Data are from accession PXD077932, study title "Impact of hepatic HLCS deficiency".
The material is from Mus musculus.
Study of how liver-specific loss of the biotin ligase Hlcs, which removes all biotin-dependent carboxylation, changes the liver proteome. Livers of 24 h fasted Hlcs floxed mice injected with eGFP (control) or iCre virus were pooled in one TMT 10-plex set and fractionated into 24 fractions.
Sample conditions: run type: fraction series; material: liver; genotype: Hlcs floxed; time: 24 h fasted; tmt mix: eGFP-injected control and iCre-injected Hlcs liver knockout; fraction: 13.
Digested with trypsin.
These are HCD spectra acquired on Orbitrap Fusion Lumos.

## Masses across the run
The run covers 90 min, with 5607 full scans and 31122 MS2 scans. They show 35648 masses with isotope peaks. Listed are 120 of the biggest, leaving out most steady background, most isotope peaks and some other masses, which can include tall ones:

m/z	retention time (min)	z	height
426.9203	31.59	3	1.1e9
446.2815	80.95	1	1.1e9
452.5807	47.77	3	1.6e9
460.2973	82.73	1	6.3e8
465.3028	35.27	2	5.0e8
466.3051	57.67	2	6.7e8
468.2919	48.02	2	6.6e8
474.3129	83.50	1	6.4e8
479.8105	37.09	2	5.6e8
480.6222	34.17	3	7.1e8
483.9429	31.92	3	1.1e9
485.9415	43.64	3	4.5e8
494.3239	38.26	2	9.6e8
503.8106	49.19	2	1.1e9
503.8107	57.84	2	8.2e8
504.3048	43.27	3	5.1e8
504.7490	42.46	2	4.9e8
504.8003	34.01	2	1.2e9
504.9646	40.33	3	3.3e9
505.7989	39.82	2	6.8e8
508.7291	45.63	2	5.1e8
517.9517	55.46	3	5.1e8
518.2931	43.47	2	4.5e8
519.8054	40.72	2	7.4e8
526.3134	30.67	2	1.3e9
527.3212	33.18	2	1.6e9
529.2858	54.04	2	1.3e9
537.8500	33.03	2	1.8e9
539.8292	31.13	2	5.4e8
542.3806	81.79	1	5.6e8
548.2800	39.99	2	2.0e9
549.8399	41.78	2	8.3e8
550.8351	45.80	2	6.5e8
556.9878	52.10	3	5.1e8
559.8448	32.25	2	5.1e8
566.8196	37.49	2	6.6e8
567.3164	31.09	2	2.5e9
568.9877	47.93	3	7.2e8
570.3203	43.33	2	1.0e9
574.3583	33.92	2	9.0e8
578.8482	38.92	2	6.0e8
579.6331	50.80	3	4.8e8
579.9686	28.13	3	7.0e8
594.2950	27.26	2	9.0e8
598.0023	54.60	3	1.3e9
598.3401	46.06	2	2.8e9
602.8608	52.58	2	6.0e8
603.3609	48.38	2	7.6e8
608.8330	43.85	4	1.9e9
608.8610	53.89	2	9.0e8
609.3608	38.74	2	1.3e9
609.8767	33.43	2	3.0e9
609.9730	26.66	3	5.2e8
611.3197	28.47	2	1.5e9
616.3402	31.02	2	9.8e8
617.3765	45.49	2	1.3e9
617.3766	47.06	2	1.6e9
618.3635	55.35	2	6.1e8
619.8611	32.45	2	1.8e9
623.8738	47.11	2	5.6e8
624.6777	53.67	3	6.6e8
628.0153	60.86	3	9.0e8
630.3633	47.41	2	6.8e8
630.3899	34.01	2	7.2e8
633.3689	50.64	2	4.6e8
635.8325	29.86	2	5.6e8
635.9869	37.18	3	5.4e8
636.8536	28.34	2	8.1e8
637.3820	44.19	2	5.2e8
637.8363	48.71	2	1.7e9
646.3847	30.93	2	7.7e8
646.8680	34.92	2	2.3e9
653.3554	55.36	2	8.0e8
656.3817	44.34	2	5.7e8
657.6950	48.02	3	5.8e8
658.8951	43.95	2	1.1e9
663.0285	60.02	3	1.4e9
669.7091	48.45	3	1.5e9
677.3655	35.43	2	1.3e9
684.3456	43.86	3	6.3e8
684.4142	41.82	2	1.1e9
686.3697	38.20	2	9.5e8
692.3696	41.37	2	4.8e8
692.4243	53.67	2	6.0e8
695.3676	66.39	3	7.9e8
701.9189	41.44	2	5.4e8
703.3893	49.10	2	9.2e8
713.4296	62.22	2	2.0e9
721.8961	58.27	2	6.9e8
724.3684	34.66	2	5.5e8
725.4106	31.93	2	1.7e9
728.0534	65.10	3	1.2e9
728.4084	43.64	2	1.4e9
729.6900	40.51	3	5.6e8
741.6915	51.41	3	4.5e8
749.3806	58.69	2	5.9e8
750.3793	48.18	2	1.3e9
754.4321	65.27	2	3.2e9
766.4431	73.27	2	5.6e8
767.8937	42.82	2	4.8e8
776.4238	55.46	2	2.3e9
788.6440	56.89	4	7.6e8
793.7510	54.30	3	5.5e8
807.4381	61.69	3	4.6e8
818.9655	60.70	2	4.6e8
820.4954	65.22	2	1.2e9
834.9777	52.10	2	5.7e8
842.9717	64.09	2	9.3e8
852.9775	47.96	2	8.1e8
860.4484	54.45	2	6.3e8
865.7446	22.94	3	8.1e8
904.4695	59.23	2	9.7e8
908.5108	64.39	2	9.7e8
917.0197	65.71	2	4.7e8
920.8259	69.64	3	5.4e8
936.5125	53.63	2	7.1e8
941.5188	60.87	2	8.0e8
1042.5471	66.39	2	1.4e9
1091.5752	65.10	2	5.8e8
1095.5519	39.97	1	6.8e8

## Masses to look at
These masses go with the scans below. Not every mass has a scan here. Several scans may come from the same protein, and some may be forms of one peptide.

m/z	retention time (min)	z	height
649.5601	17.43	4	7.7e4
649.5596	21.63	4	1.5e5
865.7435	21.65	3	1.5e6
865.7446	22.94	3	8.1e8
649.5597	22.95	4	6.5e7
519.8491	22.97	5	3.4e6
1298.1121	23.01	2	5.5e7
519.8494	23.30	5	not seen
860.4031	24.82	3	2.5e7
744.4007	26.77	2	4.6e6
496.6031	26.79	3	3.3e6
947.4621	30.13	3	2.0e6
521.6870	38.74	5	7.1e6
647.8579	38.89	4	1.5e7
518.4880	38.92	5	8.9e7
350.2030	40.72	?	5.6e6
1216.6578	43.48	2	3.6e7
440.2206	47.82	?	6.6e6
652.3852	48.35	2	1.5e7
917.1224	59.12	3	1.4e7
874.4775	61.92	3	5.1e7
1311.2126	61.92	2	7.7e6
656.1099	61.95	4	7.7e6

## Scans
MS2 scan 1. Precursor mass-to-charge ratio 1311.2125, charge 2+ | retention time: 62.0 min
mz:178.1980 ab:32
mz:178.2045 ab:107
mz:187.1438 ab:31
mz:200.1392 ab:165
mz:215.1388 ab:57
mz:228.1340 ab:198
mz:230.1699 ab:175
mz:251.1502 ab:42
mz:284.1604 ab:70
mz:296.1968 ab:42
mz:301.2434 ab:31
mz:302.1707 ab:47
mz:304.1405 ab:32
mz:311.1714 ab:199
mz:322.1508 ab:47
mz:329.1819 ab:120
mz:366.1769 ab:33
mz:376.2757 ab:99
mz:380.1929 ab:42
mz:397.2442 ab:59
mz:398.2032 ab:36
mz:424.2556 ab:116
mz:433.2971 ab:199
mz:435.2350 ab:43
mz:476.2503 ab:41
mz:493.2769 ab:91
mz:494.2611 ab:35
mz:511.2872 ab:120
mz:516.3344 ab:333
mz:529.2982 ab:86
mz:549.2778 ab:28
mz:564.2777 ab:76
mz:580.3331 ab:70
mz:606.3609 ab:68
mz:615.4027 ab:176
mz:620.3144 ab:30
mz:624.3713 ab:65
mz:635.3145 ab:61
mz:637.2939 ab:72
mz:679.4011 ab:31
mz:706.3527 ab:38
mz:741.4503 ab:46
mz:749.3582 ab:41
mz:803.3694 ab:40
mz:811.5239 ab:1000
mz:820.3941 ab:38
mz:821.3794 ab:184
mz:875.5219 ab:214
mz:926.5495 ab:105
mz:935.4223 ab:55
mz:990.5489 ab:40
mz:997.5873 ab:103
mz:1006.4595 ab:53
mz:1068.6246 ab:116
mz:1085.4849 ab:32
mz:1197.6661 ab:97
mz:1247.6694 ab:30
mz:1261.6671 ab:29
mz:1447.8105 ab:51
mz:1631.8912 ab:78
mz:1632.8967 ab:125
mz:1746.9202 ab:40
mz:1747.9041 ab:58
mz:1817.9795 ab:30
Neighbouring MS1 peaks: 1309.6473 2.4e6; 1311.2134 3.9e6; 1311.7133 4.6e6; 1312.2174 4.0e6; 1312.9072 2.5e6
Peak assignments: 376.2757 = y1 +K[+229.1629], 433.2971 = y2 +G, 580.3331 = y3 +M[+15.9949], 679.4011 = y4 +V, 875.5219 = y6 +PV, 990.5489 = y7 +D, 1261.6671 = y10 +EAA, 228.1340 = b2 +NI, 329.1819 = b3 +T, 529.2982 = b5 +LS, 741.4503 = b7 +LV, 1247.6694 = b12, 516.3344 = y3-CH4SO, 615.4027 = y4-CH4SO, 811.5239 = y6-CH4SO, 926.5495 = y7-CH4SO, 997.5873 = y8-CH4SO, 1068.6246 = y9-CH4SO, 1197.6661 = y10-CH4SO, 1447.8105 = y12-CH4SO, 1631.8912 = y14-CH4SO, 311.1714 = b3-H2O, 424.2556 = b4-H2O, 511.2872 = b5-H2O, 624.3713 = b6-H2O, 200.1392 = a2, 284.1604 = int. TLS-H2O, 296.1968 = int. PVV, 302.1707 = int. TLS, 304.1405 = int. PSH-H2O, 322.1508 = int. PSH, 380.1929 = int. HLE, 435.2350 = int. PSHL, 564.2777 = int. PSHLE, 635.3145 = int. PSHLEA, 230.1699 = tag ion, 1632.8967 = y14-CH4SO iso1
Proposed sequence: NITLSLVANPSHLEAADPVVM[+15.9949]GK[+229.1629] - 99%

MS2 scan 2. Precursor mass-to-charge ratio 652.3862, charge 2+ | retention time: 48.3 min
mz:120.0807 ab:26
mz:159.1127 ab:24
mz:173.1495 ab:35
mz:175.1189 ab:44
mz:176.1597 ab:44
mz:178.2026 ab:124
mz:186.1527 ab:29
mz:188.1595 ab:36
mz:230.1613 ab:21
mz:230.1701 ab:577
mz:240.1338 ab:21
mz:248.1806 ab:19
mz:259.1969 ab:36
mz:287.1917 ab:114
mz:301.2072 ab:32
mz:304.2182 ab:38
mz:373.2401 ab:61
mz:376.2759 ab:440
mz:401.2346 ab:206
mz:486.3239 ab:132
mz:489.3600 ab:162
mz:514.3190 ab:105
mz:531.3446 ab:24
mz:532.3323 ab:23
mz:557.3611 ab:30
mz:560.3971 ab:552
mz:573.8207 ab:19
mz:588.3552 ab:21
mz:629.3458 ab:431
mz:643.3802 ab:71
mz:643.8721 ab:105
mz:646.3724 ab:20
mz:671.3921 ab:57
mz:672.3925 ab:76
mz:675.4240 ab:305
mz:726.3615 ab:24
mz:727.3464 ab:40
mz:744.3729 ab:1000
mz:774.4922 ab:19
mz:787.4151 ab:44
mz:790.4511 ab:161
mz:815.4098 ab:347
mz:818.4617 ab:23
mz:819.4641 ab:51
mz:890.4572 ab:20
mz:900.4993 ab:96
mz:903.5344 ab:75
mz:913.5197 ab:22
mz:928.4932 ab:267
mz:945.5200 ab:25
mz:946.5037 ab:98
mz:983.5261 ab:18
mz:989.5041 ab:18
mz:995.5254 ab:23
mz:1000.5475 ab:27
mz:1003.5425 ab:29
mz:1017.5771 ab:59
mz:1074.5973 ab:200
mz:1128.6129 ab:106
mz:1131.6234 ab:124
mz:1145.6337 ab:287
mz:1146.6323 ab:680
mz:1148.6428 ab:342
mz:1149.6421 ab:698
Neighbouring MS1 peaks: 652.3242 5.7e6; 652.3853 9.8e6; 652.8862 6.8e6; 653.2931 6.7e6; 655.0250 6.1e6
Peak assignments: 376.2759 = y1 +K[+229.1629], 489.3600 = y2 +L, 560.3971 = y3 +A, 675.4240 = y4 +D, 790.4511 = y5 +D, 903.5344 = y6 +L, 1017.5771 = y7 +N, 287.1917 = b1 +[+229.1629]-G, 401.2346 = b2 +N, 514.3190 = b3 +L, 629.3458 = b4 +D, 744.3729 = b5 +D, 815.4098 = b6 +A, 928.4932 = b7 +L, 1000.5475 = y7-NH3, 726.3615 = b5-H2O, 727.3464 = b5-NH3, 259.1969 = a1, 373.2401 = a2, 486.3239 = a3, 787.4151 = a6, 900.4993 = a7, 643.3802 = precursor-H2O(2+), 643.8721 = precursor-NH3(2+), 230.1701 = tag ion
Proposed sequence: [+229.1629]-GNLDDALK[+229.1629] - 99%

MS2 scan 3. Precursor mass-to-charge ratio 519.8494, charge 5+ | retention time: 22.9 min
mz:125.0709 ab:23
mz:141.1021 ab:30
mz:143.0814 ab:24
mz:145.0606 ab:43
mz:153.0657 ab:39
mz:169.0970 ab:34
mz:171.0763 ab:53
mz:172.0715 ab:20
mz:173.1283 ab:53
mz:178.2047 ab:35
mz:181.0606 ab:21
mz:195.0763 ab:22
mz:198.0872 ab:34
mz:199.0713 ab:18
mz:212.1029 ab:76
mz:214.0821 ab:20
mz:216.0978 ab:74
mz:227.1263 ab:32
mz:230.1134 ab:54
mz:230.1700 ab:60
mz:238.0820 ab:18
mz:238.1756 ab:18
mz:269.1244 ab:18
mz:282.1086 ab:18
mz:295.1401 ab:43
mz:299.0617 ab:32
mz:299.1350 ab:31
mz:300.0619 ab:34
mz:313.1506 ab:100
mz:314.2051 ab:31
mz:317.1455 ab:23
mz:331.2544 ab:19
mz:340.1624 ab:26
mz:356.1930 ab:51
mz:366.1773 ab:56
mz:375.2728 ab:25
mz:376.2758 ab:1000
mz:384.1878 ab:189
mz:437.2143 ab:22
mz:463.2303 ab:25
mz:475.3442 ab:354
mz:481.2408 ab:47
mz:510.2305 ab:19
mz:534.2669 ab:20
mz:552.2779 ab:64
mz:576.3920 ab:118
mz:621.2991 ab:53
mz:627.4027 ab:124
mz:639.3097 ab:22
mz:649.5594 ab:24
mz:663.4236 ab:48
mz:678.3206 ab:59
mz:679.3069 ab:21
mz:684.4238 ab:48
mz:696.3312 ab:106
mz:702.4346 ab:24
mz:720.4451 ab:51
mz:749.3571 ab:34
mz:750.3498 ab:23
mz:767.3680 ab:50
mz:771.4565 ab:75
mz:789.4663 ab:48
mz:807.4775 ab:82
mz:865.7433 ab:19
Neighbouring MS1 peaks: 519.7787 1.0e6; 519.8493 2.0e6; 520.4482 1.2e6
Peak assignments: 376.2758 = y1 +K[+229.1629], 475.3442 = y2 +V, 238.1756 = y2(2+), 576.3920 = y3 +T, 663.4236 = y4 +S, 720.4451 = y5 +G, 807.4775 = y6 +S, 169.0970 = b2 +AP, 384.1878 = b4 +NT, 481.2408 = b5 +P, 552.2779 = b6 +A, 639.3097 = b7 +S, 696.3312 = b8 +G, 767.3680 = b9 +A, 702.4346 = y5-H2O, 789.4663 = y6-H2O, 366.1773 = b4-H2O, 463.2303 = b5-H2O, 534.2669 = b6-H2O, 621.2991 = b7-H2O, 678.3206 = b8-H2O, 679.3069 = b8-NH3, 749.3571 = b9-H2O, 141.1021 = a2, 356.1930 = a4, 649.5594 = precursor(4+), 865.7433 = precursor(3+), 145.0606 = int. SG, 172.0715 = int. NG, 198.0872 = int. NT-H2O, 212.1029 = int. PN, 216.0978 = int. NT, 230.1134 = int. QT, 295.1401 = int. PNT-H2O, 299.1350 = int. SQT-H2O, 313.1506 = int. PNT, 317.1455 = int. SQT, 230.1700 = tag ion
Proposed sequence: APNTPASGANGDGSM[+15.9949]SQTQSGSTVK[+229.1629] - 99%

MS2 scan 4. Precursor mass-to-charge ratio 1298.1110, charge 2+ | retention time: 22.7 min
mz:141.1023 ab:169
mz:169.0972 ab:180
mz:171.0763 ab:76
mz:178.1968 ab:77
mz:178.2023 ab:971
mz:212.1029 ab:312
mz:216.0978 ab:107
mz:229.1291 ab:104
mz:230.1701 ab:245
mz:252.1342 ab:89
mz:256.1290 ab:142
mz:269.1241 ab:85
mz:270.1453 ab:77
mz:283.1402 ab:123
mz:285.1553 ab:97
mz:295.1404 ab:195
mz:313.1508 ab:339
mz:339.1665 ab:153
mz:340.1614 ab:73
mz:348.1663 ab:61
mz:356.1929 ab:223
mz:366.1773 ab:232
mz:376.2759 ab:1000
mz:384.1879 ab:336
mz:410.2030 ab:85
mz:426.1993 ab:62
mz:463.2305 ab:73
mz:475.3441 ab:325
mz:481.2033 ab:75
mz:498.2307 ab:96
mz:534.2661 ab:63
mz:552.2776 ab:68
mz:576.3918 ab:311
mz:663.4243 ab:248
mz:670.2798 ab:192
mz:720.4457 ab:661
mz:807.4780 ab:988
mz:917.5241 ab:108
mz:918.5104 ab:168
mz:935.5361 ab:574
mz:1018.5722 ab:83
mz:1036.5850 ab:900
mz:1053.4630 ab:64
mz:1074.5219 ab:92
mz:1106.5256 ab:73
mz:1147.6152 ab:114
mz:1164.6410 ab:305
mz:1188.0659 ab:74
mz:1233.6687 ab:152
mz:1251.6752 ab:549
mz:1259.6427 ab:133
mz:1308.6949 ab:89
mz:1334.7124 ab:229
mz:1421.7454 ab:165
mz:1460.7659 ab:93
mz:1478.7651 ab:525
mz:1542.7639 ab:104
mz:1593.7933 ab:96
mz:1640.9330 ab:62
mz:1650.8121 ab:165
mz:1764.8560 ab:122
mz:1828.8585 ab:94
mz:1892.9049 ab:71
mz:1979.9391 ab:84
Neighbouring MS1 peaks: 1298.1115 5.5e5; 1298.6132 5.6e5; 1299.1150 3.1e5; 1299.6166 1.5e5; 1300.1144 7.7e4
The same neutral mass as scan 3, in a different charge state and at about the same time. Shared peaks include that scan's b4, b6, y1, y2, y3, y4, y5 and y6.
Peak assignments: 376.2759 = y1 +K[+229.1629], 475.3441 = y2 +V, 576.3918 = y3 +T, 663.4243 = y4 +S, 720.4457 = y5 +G, 807.4780 = y6 +S, 935.5361 = y7 +Q, 1036.5850 = y8 +T, 1164.6410 = y9 +Q, 1251.6752 = y10 +S, 1542.7639 = y13 +GSM[+15.9949], 1828.8585 = y16 +NGD, 1106.5256 = y21(2+), 169.0972 = b2 +AP, 283.1402 = b3 +N, 384.1879 = b4 +T, 552.2776 = b6 +PA, 1053.4630 = b12, 917.5241 = y7-H2O, 918.5104 = y7-NH3, 1018.5722 = y8-H2O, 1147.6152 = y9-NH3, 1233.6687 = y10-H2O, 1334.7124 = y11-CH4SO, 1421.7454 = y12-CH4SO, 1478.7651 = y13-CH4SO, 1593.7933 = y14-CH4SO, 1650.8121 = y15-CH4SO, 1764.8560 = y16-CH4SO, 1892.9049 = y18-CH4SO, 1979.9391 = y19-CH4SO, 1074.5219 = y21-CH4SO(2+), 366.1773 = b4-H2O, 463.2305 = b5-H2O, 534.2661 = b6-H2O, 141.1023 = a2, 356.1929 = a4, 212.1029 = int. PN, 216.0978 = int. NT, 252.1342 = int. TPA-H2O, 256.1290 = int. PAS, 270.1453 = int. TPA, 295.1404 = int. PNT-H2O, 313.1508 = int. PNT, 410.2030 = int. PNTP, 498.2307 = int. PASGAN, 230.1701 = tag ion
Proposed sequence: APNTPASGANGDGSM[+15.9949]SQTQSGSTVK[+229.1629] - 99%

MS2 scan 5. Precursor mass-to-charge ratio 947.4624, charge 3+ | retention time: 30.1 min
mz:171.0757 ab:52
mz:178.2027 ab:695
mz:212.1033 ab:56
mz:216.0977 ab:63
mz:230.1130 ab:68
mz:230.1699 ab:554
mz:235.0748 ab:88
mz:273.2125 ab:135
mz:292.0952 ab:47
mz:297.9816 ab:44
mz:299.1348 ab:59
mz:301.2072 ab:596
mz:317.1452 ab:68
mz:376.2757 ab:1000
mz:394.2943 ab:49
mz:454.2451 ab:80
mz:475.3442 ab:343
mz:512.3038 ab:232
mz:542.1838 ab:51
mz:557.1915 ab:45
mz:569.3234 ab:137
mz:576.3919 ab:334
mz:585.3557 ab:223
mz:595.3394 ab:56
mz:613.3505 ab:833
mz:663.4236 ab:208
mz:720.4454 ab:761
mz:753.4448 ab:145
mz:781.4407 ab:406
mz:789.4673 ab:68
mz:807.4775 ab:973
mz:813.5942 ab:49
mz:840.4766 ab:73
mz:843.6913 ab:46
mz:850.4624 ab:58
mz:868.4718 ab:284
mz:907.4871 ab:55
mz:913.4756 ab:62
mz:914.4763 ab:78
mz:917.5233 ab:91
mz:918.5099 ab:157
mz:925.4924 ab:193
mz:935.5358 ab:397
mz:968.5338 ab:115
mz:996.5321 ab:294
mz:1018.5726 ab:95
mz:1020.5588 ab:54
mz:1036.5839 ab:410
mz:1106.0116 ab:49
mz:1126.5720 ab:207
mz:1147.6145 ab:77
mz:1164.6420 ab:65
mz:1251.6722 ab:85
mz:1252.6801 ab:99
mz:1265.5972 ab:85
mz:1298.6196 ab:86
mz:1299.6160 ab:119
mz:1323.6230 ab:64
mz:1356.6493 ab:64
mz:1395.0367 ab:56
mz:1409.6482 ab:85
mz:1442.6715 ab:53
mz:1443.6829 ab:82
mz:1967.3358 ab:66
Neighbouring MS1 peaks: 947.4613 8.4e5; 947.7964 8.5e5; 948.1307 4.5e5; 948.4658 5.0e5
Peak assignments: none made
Proposed sequence: unknown

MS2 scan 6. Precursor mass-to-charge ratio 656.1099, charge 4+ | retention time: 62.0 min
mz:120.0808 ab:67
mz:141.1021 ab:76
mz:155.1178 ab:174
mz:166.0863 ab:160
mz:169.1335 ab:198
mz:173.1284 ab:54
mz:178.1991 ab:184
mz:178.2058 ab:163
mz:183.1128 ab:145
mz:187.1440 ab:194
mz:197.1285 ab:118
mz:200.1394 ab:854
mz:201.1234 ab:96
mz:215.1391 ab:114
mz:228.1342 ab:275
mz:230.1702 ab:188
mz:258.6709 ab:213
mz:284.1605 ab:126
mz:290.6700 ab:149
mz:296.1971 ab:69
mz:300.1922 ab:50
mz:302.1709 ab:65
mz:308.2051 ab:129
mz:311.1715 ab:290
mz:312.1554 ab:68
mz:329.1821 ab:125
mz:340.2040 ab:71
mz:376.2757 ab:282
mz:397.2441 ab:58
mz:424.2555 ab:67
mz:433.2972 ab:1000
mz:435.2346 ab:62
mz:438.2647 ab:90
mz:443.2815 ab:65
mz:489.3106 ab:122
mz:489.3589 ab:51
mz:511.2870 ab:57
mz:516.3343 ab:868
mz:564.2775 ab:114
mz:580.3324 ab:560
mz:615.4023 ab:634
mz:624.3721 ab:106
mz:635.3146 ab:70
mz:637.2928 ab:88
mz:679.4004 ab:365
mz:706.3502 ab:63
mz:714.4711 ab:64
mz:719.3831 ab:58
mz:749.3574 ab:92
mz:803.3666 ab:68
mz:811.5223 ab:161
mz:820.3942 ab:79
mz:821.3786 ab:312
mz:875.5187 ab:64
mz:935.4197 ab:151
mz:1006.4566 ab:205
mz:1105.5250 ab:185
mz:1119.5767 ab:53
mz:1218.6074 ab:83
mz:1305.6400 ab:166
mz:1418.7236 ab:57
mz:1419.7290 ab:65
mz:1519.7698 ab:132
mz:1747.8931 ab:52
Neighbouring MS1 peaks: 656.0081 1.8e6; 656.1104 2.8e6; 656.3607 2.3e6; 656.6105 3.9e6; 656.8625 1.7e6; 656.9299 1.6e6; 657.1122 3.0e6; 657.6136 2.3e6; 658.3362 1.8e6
Same neutral mass as scan 1, at another charge and at about the same time. Recurring here: scan 1's b2, b3, y1, y2, y3, y4 and y6.
Peak assignments: 376.2757 = y1 +K[+229.1629], 433.2972 = y2 +G, 580.3324 = y3 +M[+15.9949], 290.6700 = y3(2+), 679.4004 = y4 +V, 340.2040 = y4(2+), 875.5187 = y6 +PV, 438.2647 = y6(2+), 228.1342 = b2 +NI, 329.1821 = b3 +T, 516.3343 = y3-CH4SO, 258.6709 = y3-CH4SO(2+), 615.4023 = y4-CH4SO, 308.2051 = y4-CH4SO(2+), 714.4711 = y5-CH4SO, 811.5223 = y6-CH4SO, 311.1715 = b3-H2O, 312.1554 = b3-NH3, 424.2555 = b4-H2O, 511.2870 = b5-H2O, 624.3721 = b6-H2O, 200.1394 = a2, 284.1605 = int. TLS-H2O, 296.1971 = int. PVV, 300.1922 = int. SLV, 302.1709 = int. TLS, 435.2346 = int. PSHL, 564.2775 = int. PSHLE, 635.3146 = int. PSHLEA, 230.1702 = tag ion
Proposed sequence: NITLSLVANPSHLEAADPVVM[+15.9949]GK[+229.1629] - 90%

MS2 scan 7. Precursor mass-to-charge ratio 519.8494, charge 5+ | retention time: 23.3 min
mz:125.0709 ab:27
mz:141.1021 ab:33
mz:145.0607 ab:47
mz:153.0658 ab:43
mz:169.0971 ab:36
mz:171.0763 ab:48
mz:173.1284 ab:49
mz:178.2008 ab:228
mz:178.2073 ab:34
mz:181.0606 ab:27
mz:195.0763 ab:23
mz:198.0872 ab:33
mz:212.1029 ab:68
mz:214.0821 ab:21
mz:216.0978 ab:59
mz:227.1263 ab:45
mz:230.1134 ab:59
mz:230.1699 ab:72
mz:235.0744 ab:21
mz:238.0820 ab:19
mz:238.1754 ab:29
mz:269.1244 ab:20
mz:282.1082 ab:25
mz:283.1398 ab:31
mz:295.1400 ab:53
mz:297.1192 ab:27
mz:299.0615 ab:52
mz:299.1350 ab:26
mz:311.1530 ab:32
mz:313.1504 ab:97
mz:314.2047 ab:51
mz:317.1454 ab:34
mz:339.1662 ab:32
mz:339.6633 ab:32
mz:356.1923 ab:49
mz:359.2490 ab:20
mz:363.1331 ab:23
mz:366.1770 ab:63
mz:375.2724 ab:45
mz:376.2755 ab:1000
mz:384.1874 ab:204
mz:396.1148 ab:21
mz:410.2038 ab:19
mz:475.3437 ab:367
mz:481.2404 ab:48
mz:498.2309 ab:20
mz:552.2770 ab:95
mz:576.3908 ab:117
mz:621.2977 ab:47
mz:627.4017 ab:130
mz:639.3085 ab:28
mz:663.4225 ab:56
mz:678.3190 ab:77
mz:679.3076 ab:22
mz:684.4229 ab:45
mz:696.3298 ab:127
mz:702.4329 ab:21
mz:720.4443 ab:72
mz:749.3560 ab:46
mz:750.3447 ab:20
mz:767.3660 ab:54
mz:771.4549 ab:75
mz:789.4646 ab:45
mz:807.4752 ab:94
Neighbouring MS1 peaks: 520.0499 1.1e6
Same precursor as scan 3 and at about the same time. Shared peaks include that scan's b9, y1, y2, y2(2+), y3, y4, y5 and y6.
Peak assignments: 376.2755 = y1 +K[+229.1629], 475.3437 = y2 +V, 238.1754 = y2(2+), 576.3908 = y3 +T, 663.4225 = y4 +S, 720.4443 = y5 +G, 807.4752 = y6 +S, 169.0971 = b2 +AP, 283.1398 = b3 +N, 384.1874 = b4 +T, 481.2404 = b5 +P, 552.2770 = b6 +A, 639.3085 = b7 +S, 696.3298 = b8 +G, 767.3660 = b9 +A, 359.2490 = y1-NH3, 702.4329 = y5-H2O, 789.4646 = y6-H2O, 366.1770 = b4-H2O, 621.2977 = b7-H2O, 678.3190 = b8-H2O, 679.3076 = b8-NH3, 749.3560 = b9-H2O, 750.3447 = b9-NH3, 141.1021 = a2, 356.1923 = a4, 145.0607 = int. SG, 198.0872 = int. NT-H2O, 212.1029 = int. PN, 216.0978 = int. NT, 230.1134 = int. QT, 235.0744 = int. SM[+15.9949], 295.1400 = int. PNT-H2O, 299.1350 = int. SQT-H2O, 313.1504 = int. PNT, 317.1454 = int. SQT, 363.1331 = int. M[+15.9949]SQ, 410.2038 = int. PNTP, 498.2309 = int. PASGAN, 230.1699 = tag ion
Proposed sequence: APNTPASGANGDGSM[+15.9949]SQTQSGSTVK[+229.1629] - 99%

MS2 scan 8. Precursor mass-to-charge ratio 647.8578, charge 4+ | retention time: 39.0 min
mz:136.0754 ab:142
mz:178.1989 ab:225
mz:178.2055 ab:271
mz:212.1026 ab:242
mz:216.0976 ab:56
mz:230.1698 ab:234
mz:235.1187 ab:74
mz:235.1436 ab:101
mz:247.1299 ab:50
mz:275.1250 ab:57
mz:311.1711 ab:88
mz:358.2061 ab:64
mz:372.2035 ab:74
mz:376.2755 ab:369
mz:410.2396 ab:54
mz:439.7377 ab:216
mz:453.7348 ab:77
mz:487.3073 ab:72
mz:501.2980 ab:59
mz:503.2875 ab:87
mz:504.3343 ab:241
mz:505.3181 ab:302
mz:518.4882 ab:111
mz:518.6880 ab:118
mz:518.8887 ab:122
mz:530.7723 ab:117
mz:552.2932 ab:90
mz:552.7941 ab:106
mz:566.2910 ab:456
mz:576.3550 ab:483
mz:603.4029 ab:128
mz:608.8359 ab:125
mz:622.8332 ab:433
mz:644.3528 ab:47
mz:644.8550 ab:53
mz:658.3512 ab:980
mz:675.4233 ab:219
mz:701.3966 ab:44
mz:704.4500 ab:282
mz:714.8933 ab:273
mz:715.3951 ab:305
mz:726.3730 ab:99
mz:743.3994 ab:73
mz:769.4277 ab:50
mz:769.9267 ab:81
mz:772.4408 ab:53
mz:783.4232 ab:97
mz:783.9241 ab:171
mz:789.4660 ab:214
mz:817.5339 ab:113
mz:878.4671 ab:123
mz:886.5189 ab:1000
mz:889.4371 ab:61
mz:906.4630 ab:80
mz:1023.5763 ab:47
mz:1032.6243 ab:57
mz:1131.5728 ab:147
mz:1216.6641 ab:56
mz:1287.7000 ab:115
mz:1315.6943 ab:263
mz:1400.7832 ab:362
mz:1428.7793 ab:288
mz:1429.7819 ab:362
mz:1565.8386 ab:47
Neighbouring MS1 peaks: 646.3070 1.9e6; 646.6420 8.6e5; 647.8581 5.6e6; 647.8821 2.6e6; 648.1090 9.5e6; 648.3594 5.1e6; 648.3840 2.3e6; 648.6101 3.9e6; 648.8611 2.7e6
Peak assignments: 376.2755 = y1 +K[+229.1629], 505.3181 = y2 +E, 576.3550 = y3 +A, 675.4233 = y4 +V, 789.4660 = y5 +N, 886.5189 = y6 +P, 1023.5763 = y7 +H, 501.2980 = b2 +[+229.1629]-RD, 743.3994 = b4 +QN, 372.2035 = b4(2+), 906.4630 = b5 +Y, 453.7348 = b5(2+), 530.7723 = b7(2+) +PG, 1131.5728 = b8 +A, 566.2910 = b8(2+), 622.8332 = b9(2+) +I, 1315.6943 = b10 +A, 658.3512 = b10(2+), 1428.7793 = b11 +I, 714.8933 = b11(2+), 1565.8386 = b12 +H, 783.4232 = b12(2+), 487.3073 = y2-H2O, 772.4408 = y5-NH3, 503.2875 = y7-H2O(2+), 726.3730 = b4-NH3, 889.4371 = b5-NH3, 878.4671 = a5, 1287.7000 = a10, 1400.7832 = a11, 212.1026 = int. PN, 235.1187 = int. HP, 247.1299 = int. HH-CO, 275.1250 = int. HH, 311.1711 = int. PNV, 410.2396 = int. PGAIA, 136.0754 = imm(Y), 230.1698 = tag ion, 715.3951 = b11(2+) iso1, 783.9241 = b12(2+) iso1, 1429.7819 = b11 iso1
Proposed sequence: [+229.1629]-RDQNYPGAIAIHHPNVAEK[+229.1629] - 99%

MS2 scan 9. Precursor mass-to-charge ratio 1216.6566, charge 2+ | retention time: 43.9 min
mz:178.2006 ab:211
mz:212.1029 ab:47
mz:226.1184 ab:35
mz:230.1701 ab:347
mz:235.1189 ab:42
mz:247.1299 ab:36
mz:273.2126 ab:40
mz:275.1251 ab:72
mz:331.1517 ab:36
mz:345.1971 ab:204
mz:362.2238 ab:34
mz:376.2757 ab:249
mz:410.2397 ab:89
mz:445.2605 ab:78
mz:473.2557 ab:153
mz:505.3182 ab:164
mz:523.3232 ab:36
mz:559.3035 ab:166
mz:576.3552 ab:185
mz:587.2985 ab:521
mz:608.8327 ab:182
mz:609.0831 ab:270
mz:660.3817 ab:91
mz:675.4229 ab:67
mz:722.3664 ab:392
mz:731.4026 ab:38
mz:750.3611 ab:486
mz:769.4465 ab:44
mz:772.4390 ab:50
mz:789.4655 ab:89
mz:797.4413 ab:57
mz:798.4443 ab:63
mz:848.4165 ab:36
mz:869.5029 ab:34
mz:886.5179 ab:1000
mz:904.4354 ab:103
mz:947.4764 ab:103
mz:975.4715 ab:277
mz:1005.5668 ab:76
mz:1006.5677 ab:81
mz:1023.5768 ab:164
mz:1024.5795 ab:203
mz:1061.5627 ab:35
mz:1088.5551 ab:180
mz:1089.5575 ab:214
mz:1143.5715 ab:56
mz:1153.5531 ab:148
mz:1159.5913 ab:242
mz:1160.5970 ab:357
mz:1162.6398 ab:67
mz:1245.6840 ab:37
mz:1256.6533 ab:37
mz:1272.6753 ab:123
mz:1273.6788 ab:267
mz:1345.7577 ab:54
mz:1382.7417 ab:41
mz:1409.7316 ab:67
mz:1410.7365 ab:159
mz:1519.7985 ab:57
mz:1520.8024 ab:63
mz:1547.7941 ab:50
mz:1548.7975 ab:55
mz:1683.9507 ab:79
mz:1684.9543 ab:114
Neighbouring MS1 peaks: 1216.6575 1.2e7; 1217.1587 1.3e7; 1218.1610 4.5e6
Compared with scan 8, this peptide measures about 156.10 Da lighter. Shared peaks include that scan's y1, y2, y3, y4, y5, y6 and y7. Moved by the same mass: that scan's b2 to 345.1971 (b1 here), b4 to 587.2985 (b3 here), b5 to 750.3611 (b4 here), b8 to 975.4715 (b7 here), b10 to 1159.5913 (b9 here).
Peak assignments: 376.2757 = y1 +K[+229.1629], 505.3182 = y2 +E, 576.3552 = y3 +A, 675.4229 = y4 +V, 789.4655 = y5 +N, 886.5179 = y6 +P, 1023.5768 = y7 +H, 345.1971 = b1 +[+229.1629]-D, 473.2557 = b2 +Q, 587.2985 = b3 +N, 750.3611 = b4 +Y, 904.4354 = b6 +PG, 975.4715 = b7 +A, 1088.5551 = b8 +I, 1159.5913 = b9 +A, 1272.6753 = b10 +I, 1409.7316 = b11 +H, 772.4390 = y5-NH3, 1005.5668 = y7-H2O, 445.2605 = a2, 559.3035 = a3, 722.3664 = a4, 947.4764 = a7, 212.1029 = int. PN, 226.1184 = int. PGA, 235.1189 = int. HP, 247.1299 = int. HH-CO, 275.1251 = int. HH, 410.2397 = int. PGAIA, 523.3232 = int. PGAIAI, 230.1701 = tag ion, 1006.5677 = y7-H2O iso1, 1024.5795 = y7 iso1, 1089.5575 = b8 iso1
Proposed sequence: [+229.1629]-DQNYPGAIAIHHPNVAEK[+229.1629] - 99%

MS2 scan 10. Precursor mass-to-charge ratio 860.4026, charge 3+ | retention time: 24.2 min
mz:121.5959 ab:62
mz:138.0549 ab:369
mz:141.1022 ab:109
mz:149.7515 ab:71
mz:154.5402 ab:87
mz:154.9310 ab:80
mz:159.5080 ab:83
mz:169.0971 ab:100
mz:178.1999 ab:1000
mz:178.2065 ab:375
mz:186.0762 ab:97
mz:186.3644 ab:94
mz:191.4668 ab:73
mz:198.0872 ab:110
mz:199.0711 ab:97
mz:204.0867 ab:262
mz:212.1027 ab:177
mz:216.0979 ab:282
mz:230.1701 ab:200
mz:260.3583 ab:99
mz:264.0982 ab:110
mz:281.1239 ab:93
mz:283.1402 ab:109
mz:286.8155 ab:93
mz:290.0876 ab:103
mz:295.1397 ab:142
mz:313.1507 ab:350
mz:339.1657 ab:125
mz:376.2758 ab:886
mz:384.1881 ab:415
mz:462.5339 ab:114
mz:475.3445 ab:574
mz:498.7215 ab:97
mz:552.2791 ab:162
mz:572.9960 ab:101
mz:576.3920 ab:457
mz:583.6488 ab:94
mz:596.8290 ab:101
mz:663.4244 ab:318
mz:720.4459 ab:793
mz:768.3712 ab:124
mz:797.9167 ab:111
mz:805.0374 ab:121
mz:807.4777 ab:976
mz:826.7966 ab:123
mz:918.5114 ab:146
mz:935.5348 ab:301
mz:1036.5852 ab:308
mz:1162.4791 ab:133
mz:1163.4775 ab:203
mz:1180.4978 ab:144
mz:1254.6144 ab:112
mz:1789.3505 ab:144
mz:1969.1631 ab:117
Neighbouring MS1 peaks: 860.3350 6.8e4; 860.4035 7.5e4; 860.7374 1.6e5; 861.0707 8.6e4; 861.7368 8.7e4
Against scan 4, this peptide measures about 16.02 Da lighter. Recurring here: that scan's y1, y2, y3, y4, y5, y6, y7 and y8.
Peak assignments: 376.2758 = y1 +K[+229.1629], 475.3445 = y2 +V, 576.3920 = y3 +T, 663.4244 = y4 +S, 720.4459 = y5 +G, 807.4777 = y6 +S, 935.5348 = y7 +Q, 1036.5852 = y8 +T, 169.0971 = b2 +AP, 283.1402 = b3 +N, 384.1881 = b4 +T, 552.2791 = b6 +PA, 918.5114 = y7-NH3, 1180.4978 = b14-NH3, 141.1022 = a2, 198.0872 = int. NT-H2O, 212.1027 = int. PN, 216.0979 = int. NT, 295.1397 = int. PNT-H2O, 313.1507 = int. PNT, 230.1701 = tag ion
Proposed sequence: APNTPASGANGDGSMSQTQSGSTVK[+229.1629] - 90%

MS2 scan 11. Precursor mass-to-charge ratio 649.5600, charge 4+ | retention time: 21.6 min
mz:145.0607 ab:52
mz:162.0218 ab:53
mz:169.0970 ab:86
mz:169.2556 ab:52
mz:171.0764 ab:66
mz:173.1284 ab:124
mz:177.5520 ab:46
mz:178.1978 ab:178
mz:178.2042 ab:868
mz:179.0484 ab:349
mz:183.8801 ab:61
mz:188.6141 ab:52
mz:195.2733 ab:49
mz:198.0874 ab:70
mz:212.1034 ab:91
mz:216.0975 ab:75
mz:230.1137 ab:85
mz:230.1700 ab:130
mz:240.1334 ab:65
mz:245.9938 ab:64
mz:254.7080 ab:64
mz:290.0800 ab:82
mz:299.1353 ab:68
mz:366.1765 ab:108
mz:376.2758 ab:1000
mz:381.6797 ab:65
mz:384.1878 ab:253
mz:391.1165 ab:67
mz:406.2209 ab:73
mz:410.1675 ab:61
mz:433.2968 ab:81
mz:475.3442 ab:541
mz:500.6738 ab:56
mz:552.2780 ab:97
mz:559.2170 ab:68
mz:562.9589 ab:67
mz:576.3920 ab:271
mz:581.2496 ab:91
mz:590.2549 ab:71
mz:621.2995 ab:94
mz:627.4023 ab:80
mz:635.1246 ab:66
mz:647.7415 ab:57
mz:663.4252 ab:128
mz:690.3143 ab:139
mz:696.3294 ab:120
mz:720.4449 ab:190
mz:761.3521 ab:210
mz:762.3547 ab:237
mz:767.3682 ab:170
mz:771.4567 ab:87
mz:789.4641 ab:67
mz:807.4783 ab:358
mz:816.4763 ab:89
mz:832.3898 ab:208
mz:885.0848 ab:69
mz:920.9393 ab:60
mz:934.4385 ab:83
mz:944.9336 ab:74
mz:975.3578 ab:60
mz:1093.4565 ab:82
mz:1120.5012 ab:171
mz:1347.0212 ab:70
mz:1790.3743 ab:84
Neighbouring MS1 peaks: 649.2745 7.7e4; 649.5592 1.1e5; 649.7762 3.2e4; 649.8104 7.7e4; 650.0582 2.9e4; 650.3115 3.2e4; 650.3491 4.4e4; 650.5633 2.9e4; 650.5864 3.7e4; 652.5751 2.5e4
Same neutral mass as scan 3, in a different charge state. Shared peaks include scan 3's b8, b9, y1, y2, y3, y4, y5 and y6.
Peak assignments: 376.2758 = y1 +K[+229.1629], 475.3442 = y2 +V, 576.3920 = y3 +T, 663.4252 = y4 +S, 720.4449 = y5 +G, 807.4783 = y6 +S, 169.0970 = b2 +AP, 384.1878 = b4 +NT, 552.2780 = b6 +PA, 696.3294 = b8 +SG, 767.3682 = b9 +A, 789.4641 = y6-H2O, 366.1765 = b4-H2O, 621.2995 = b7-H2O, 1093.4565 = b13-NH3, 145.0607 = int. SG, 198.0874 = int. NT-H2O, 212.1034 = int. PN, 216.0975 = int. NT, 230.1137 = int. QT, 230.1700 = tag ion
Proposed sequence: APNTPASGANGDGSM[+15.9949]SQTQSGSTVK[+229.1629] - 90%

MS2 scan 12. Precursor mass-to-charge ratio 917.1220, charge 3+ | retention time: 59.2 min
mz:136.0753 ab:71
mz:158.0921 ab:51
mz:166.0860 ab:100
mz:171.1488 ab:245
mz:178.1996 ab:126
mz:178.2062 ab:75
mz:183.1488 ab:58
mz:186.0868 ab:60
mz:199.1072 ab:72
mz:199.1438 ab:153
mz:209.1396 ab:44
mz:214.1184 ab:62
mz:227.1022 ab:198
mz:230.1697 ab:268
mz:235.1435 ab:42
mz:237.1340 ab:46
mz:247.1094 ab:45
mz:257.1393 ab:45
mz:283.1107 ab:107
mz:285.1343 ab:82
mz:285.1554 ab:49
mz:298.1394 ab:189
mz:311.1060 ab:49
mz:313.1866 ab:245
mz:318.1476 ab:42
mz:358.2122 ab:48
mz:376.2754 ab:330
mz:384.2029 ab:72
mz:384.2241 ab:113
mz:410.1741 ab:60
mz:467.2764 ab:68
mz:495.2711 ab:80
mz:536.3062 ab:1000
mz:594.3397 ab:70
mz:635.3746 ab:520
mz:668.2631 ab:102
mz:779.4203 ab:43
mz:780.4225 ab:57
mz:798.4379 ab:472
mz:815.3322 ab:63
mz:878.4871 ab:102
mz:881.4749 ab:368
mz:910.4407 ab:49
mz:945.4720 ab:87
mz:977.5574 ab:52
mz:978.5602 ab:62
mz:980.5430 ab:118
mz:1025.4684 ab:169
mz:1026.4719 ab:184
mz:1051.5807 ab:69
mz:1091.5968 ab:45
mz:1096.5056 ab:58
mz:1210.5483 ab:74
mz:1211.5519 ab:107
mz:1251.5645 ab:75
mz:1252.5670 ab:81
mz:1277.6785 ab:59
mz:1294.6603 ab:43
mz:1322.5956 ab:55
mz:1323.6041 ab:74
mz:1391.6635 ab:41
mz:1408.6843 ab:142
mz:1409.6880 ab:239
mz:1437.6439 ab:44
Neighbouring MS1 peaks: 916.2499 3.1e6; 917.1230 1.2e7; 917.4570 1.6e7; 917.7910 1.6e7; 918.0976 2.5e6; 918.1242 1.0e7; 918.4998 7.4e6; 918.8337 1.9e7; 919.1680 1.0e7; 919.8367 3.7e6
Peak assignments: 376.2754 = y1 +K[+229.1629], 536.3062 = y2 +C[+57.0215], 635.3746 = y3 +V, 798.4379 = y4 +Y, 945.4720 = y5 +M[+15.9949], 199.1438 = b2 +VV, 313.1866 = b3 +N, 384.2241 = b4 +A, 878.4871 = b8, 977.5574 = b9 +V, 1091.5968 = b10 +N, 1408.6843 = b13 +SDD, 780.4225 = y4-H2O, 881.4749 = y5-CH4SO, 980.5430 = y6-CH4SO, 1051.5807 = y7-CH4SO, 1277.6785 = y9-CH4SO, 1391.6635 = b13-NH3, 171.1488 = a2, 158.0921 = int. NA-CO, 186.0868 = int. NA, 199.1072 = int. PE-CO, 209.1396 = int. HV-CO, 214.1184 = int. VN, 227.1022 = int. PE, 237.1340 = int. HV, 247.1094 = int. VM[+15.9949], 257.1393 = int. FH-CO, 283.1107 = int. M[+15.9949]Y-CO, 285.1343 = int. FH, 285.1554 = int. VNA, 298.1394 = int. PEA, 311.1060 = int. M[+15.9949]Y, 318.1476 = int. AVM[+15.9949], 358.2122 = int. PIF, 384.2029 = int. FHV, 410.1741 = int. VM[+15.9949]Y, 495.2711 = int. PIFH, 594.3397 = int. PIFHV, 136.0753 = imm(Y), 230.1697 = tag ion, 978.5602 = b9 iso1, 1409.6880 = b13 iso1
Proposed sequence: VVNAPIFHVNSDDPEAVM[+15.9949]YVC[+57.0215]K[+229.1629] - 99%

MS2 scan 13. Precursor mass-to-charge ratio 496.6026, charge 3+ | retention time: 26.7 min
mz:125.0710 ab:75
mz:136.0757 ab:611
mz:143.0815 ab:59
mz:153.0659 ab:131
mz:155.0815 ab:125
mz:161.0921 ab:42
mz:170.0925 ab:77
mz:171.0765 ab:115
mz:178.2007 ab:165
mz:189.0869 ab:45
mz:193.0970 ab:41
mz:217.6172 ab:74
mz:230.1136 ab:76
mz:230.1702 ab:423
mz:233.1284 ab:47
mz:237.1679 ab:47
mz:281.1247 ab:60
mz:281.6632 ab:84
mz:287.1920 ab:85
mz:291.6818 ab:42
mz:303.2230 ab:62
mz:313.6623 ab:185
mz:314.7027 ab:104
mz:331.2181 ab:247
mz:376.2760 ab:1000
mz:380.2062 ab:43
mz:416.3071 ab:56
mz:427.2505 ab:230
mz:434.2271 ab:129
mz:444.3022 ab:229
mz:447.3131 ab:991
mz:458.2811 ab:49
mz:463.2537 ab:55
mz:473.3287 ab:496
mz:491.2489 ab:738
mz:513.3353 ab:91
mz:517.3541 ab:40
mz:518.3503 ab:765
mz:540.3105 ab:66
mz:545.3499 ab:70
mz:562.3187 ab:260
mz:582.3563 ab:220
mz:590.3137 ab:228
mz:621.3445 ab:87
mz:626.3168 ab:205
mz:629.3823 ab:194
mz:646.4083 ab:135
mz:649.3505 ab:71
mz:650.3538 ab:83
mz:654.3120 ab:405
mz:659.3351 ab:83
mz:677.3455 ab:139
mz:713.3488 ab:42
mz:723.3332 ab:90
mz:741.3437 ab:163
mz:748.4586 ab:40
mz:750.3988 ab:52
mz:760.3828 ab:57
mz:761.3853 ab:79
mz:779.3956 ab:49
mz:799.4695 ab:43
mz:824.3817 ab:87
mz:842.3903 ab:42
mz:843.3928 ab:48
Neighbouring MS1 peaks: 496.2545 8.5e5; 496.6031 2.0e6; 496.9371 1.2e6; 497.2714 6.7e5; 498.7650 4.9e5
Peak assignments: 376.2760 = y1 +K[+229.1629], 447.3131 = y2 +A, 518.3503 = y3 +A, 646.4083 = y4 +Q, 287.1920 = b1 +[+229.1629]-G, 434.2271 = b2 +M[+15.9949], 491.2489 = b3 +G, 654.3120 = b4 +Y, 741.3437 = b5 +S, 842.3903 = b6 +T, 629.3823 = y4-NH3, 427.2505 = b3-CH4SO, 590.3137 = b4-CH4SO, 677.3455 = b5-CH4SO, 723.3332 = b5-H2O, 824.3817 = b6-H2O, 463.2537 = a3, 626.3168 = a4, 713.3488 = a5, 143.0815 = int. AA, 161.0921 = int. ST-CO, 171.0765 = int. ST-H2O, 189.0869 = int. ST, 230.1136 = int. TQ, 136.0757 = imm(Y), 230.1702 = tag ion
Proposed sequence: [+229.1629]-GM[+15.9949]GYSTQAAK[+229.1629] - 99%

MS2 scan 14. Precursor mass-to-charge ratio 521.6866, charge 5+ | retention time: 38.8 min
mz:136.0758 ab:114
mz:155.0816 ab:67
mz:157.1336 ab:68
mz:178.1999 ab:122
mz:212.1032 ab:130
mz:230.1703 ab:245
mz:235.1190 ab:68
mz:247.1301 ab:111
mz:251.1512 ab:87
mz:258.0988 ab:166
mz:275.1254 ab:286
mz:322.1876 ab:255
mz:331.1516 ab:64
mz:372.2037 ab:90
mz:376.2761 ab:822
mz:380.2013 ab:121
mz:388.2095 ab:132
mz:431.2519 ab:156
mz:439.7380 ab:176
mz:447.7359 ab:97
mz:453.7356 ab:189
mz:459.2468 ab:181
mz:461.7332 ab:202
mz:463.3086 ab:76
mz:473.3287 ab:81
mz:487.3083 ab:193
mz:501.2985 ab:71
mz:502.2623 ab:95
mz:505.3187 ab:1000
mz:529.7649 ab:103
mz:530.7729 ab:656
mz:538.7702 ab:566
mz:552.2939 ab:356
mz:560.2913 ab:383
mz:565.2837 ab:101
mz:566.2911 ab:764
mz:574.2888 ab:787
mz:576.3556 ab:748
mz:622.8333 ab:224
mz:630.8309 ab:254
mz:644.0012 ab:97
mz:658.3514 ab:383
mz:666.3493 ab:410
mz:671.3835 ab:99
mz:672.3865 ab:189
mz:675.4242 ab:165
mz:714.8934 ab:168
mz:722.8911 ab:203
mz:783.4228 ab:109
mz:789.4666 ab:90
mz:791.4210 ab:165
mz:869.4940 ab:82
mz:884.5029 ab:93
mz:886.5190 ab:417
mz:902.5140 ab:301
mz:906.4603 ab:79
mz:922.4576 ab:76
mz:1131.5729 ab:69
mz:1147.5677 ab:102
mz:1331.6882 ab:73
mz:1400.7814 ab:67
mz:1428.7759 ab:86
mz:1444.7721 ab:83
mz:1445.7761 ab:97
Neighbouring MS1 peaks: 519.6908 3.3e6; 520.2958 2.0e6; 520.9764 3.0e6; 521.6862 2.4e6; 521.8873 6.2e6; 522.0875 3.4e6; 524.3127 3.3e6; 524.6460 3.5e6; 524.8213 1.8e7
Relative to scan 8, this peptide measures about 15.99 Da heavier. Shared peaks include that scan's b5, b5(2+), y1, y2, y3, y4, y5 and y6. Shifted by that mass, divided by the ion's charge: scan 8's b7(2+) to 538.7702, b8 to 1147.5677, b8(2+) to 574.2888, b9(2+) to 630.8309, b10 to 1331.6882.
Peak assignments: 376.2761 = y1 +K[+229.1629], 505.3187 = y2 +E, 576.3556 = y3 +A, 675.4242 = y4 +V, 789.4666 = y5 +N, 886.5190 = y6 +P, 501.2985 = b2 +[+229.1629]-RD, 251.1512 = b2(2+), 372.2037 = b4(2+) +QN, 906.4603 = b5 +Y, 453.7356 = b5(2+), 538.7702 = b7(2+) +P[+15.9949]G, 1147.5677 = b8 +A, 574.2888 = b8(2+), 630.8309 = b9(2+) +I, 1331.6882 = b10 +A, 666.3493 = b10(2+), 1444.7721 = b11 +I, 722.8911 = b11(2+), 791.4210 = b12(2+) +H, 644.0012 = b15(3+) +HPN, 487.3083 = y2-H2O, 869.4940 = y6-NH3, 529.7649 = b7-H2O(2+), 565.2837 = b8-H2O(2+), 212.1032 = int. PN, 235.1190 = int. HP, 247.1301 = int. HH-CO, 275.1254 = int. HH, 322.1876 = int. AIH, 388.2095 = int. IHH, 459.2468 = int. AIHH, 136.0758 = imm(Y), 230.1703 = tag ion, 1445.7761 = b11 iso1
Proposed sequence: [+229.1629]-RDQNYP[+15.9949]GAIAIHHPNVAEK[+229.1629] - 60% or [+229.1629]-RDQNYPGAIAIH[+15.9949]HPNVAEK[+229.1629] - 5%

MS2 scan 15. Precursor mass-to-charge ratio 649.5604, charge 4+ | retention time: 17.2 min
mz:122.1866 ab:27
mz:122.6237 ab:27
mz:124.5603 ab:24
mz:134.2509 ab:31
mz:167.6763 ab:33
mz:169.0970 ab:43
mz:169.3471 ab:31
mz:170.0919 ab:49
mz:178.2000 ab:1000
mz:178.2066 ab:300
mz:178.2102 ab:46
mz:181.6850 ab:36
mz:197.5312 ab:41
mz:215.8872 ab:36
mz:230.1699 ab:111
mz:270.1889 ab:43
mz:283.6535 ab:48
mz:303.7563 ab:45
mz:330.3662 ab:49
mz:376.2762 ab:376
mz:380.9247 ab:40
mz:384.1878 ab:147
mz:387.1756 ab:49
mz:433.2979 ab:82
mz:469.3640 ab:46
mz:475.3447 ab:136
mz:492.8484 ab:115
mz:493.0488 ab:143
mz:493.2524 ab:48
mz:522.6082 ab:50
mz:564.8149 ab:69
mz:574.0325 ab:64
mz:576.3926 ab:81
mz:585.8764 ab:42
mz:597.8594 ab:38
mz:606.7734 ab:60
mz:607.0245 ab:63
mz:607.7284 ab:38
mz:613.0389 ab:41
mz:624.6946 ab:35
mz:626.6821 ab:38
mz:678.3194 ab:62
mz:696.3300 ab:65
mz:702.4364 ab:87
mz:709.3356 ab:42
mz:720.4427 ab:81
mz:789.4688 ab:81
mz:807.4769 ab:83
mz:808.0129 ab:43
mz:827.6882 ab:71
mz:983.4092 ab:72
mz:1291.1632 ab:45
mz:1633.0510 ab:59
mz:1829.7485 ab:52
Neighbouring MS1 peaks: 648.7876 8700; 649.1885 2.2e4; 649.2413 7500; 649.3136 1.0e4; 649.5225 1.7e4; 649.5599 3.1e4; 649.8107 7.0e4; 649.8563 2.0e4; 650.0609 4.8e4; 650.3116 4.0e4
The same precursor as scan 11, but 4 min earlier. Recurring here: that scan's b2, b4, b8, y1, y2, y3, y5 and y6.
Peak assignments: 376.2762 = y1 +K[+229.1629], 475.3447 = y2 +V, 576.3926 = y3 +T, 720.4427 = y5 +GS, 807.4769 = y6 +S, 169.0970 = b2 +AP, 384.1878 = b4 +NT, 696.3300 = b8, 702.4364 = y5-H2O, 789.4688 = y6-H2O, 678.3194 = b8-H2O, 230.1699 = tag ion
Proposed sequence: APNTPASGANGDGSM[+15.9949]SQTQSGSTVK[+229.1629] - 90%

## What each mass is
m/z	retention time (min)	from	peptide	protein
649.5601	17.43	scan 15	APNTPASGANGDGSM[+15.9949]SQTQSGSTVK[+229.1629]	Protease 1 (P15636) of Achromobacter lyticus, a contaminant
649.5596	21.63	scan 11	APNTPASGANGDGSM[+15.9949]SQTQSGSTVK[+229.1629]	Protease 1 (P15636) of Achromobacter lyticus, a contaminant
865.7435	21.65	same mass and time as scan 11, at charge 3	APNTPASGANGDGSM[+15.9949]SQTQSGSTVK[+229.1629]	Protease 1 (P15636) of Achromobacter lyticus, a contaminant
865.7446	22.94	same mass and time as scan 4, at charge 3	APNTPASGANGDGSM[+15.9949]SQTQSGSTVK[+229.1629]	Protease 1 (P15636) of Achromobacter lyticus, a contaminant
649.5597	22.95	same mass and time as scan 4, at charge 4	APNTPASGANGDGSM[+15.9949]SQTQSGSTVK[+229.1629]	Protease 1 (P15636) of Achromobacter lyticus, a contaminant
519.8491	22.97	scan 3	APNTPASGANGDGSM[+15.9949]SQTQSGSTVK[+229.1629]	Protease 1 (P15636) of Achromobacter lyticus, a contaminant
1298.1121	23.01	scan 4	APNTPASGANGDGSM[+15.9949]SQTQSGSTVK[+229.1629]	Protease 1 (P15636) of Achromobacter lyticus, a contaminant
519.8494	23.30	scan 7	APNTPASGANGDGSM[+15.9949]SQTQSGSTVK[+229.1629]	Protease 1 (P15636) of Achromobacter lyticus, a contaminant
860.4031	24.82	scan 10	APNTPASGANGDGSMSQTQSGSTVK[+229.1629]	Protease 1 (P15636) of Achromobacter lyticus, a contaminant
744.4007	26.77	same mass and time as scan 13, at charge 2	[+229.1629]-GM[+15.9949]GYSTQAAK[+229.1629]	Nub1
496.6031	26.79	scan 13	[+229.1629]-GM[+15.9949]GYSTQAAK[+229.1629]	Nub1
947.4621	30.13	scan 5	no label	-
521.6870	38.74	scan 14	[+229.1629]-RDQNYP[+15.9949]GAIAIHHPNVAEK[+229.1629] (uncertain)	Protease 1 (P15636) of Achromobacter lyticus, a contaminant, if the peptide is right
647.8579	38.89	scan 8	[+229.1629]-RDQNYPGAIAIHHPNVAEK[+229.1629]	Protease 1 (P15636) of Achromobacter lyticus, a contaminant
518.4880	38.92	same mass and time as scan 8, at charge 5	[+229.1629]-RDQNYPGAIAIHHPNVAEK[+229.1629]	Protease 1 (P15636) of Achromobacter lyticus, a contaminant
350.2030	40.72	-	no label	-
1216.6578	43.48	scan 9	[+229.1629]-DQNYPGAIAIHHPNVAEK[+229.1629]	Protease 1 (P15636) of Achromobacter lyticus, a contaminant
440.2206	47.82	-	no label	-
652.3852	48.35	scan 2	[+229.1629]-GNLDDALK[+229.1629]	Nub1
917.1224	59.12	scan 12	VVNAPIFHVNSDDPEAVM[+15.9949]YVC[+57.0215]K[+229.1629]	Ogdh
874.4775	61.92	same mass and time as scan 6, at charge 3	NITLSLVANPSHLEAADPVVM[+15.9949]GK[+229.1629]	Ogdh
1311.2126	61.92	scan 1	NITLSLVANPSHLEAADPVVM[+15.9949]GK[+229.1629]	Ogdh
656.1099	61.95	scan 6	NITLSLVANPSHLEAADPVVM[+15.9949]GK[+229.1629]	Ogdh

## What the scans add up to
- Scans 1, 6 and 12: 2 peptides of 2-oxoglutarate dehydrogenase complex component E1 (Ogdh, Q60597). These scans cover residues 365-387 and 467-488 of its 1023 residues.
- Scans 2 and 13: 2 peptides of NEDD8 ultimate buster 1 (Nub1, P54729). These scans cover residues 440-449 and 457-464 of its 614 residues.
- Scans 3, 4, 7, 8, 9, 10, 11 and 15: 3 peptides of Protease 1 (P15636, Achromobacter lyticus), a common contaminant. These scans cover residues 287-311 and 342-360 of its 653 residues. Scan 14 may belong here too.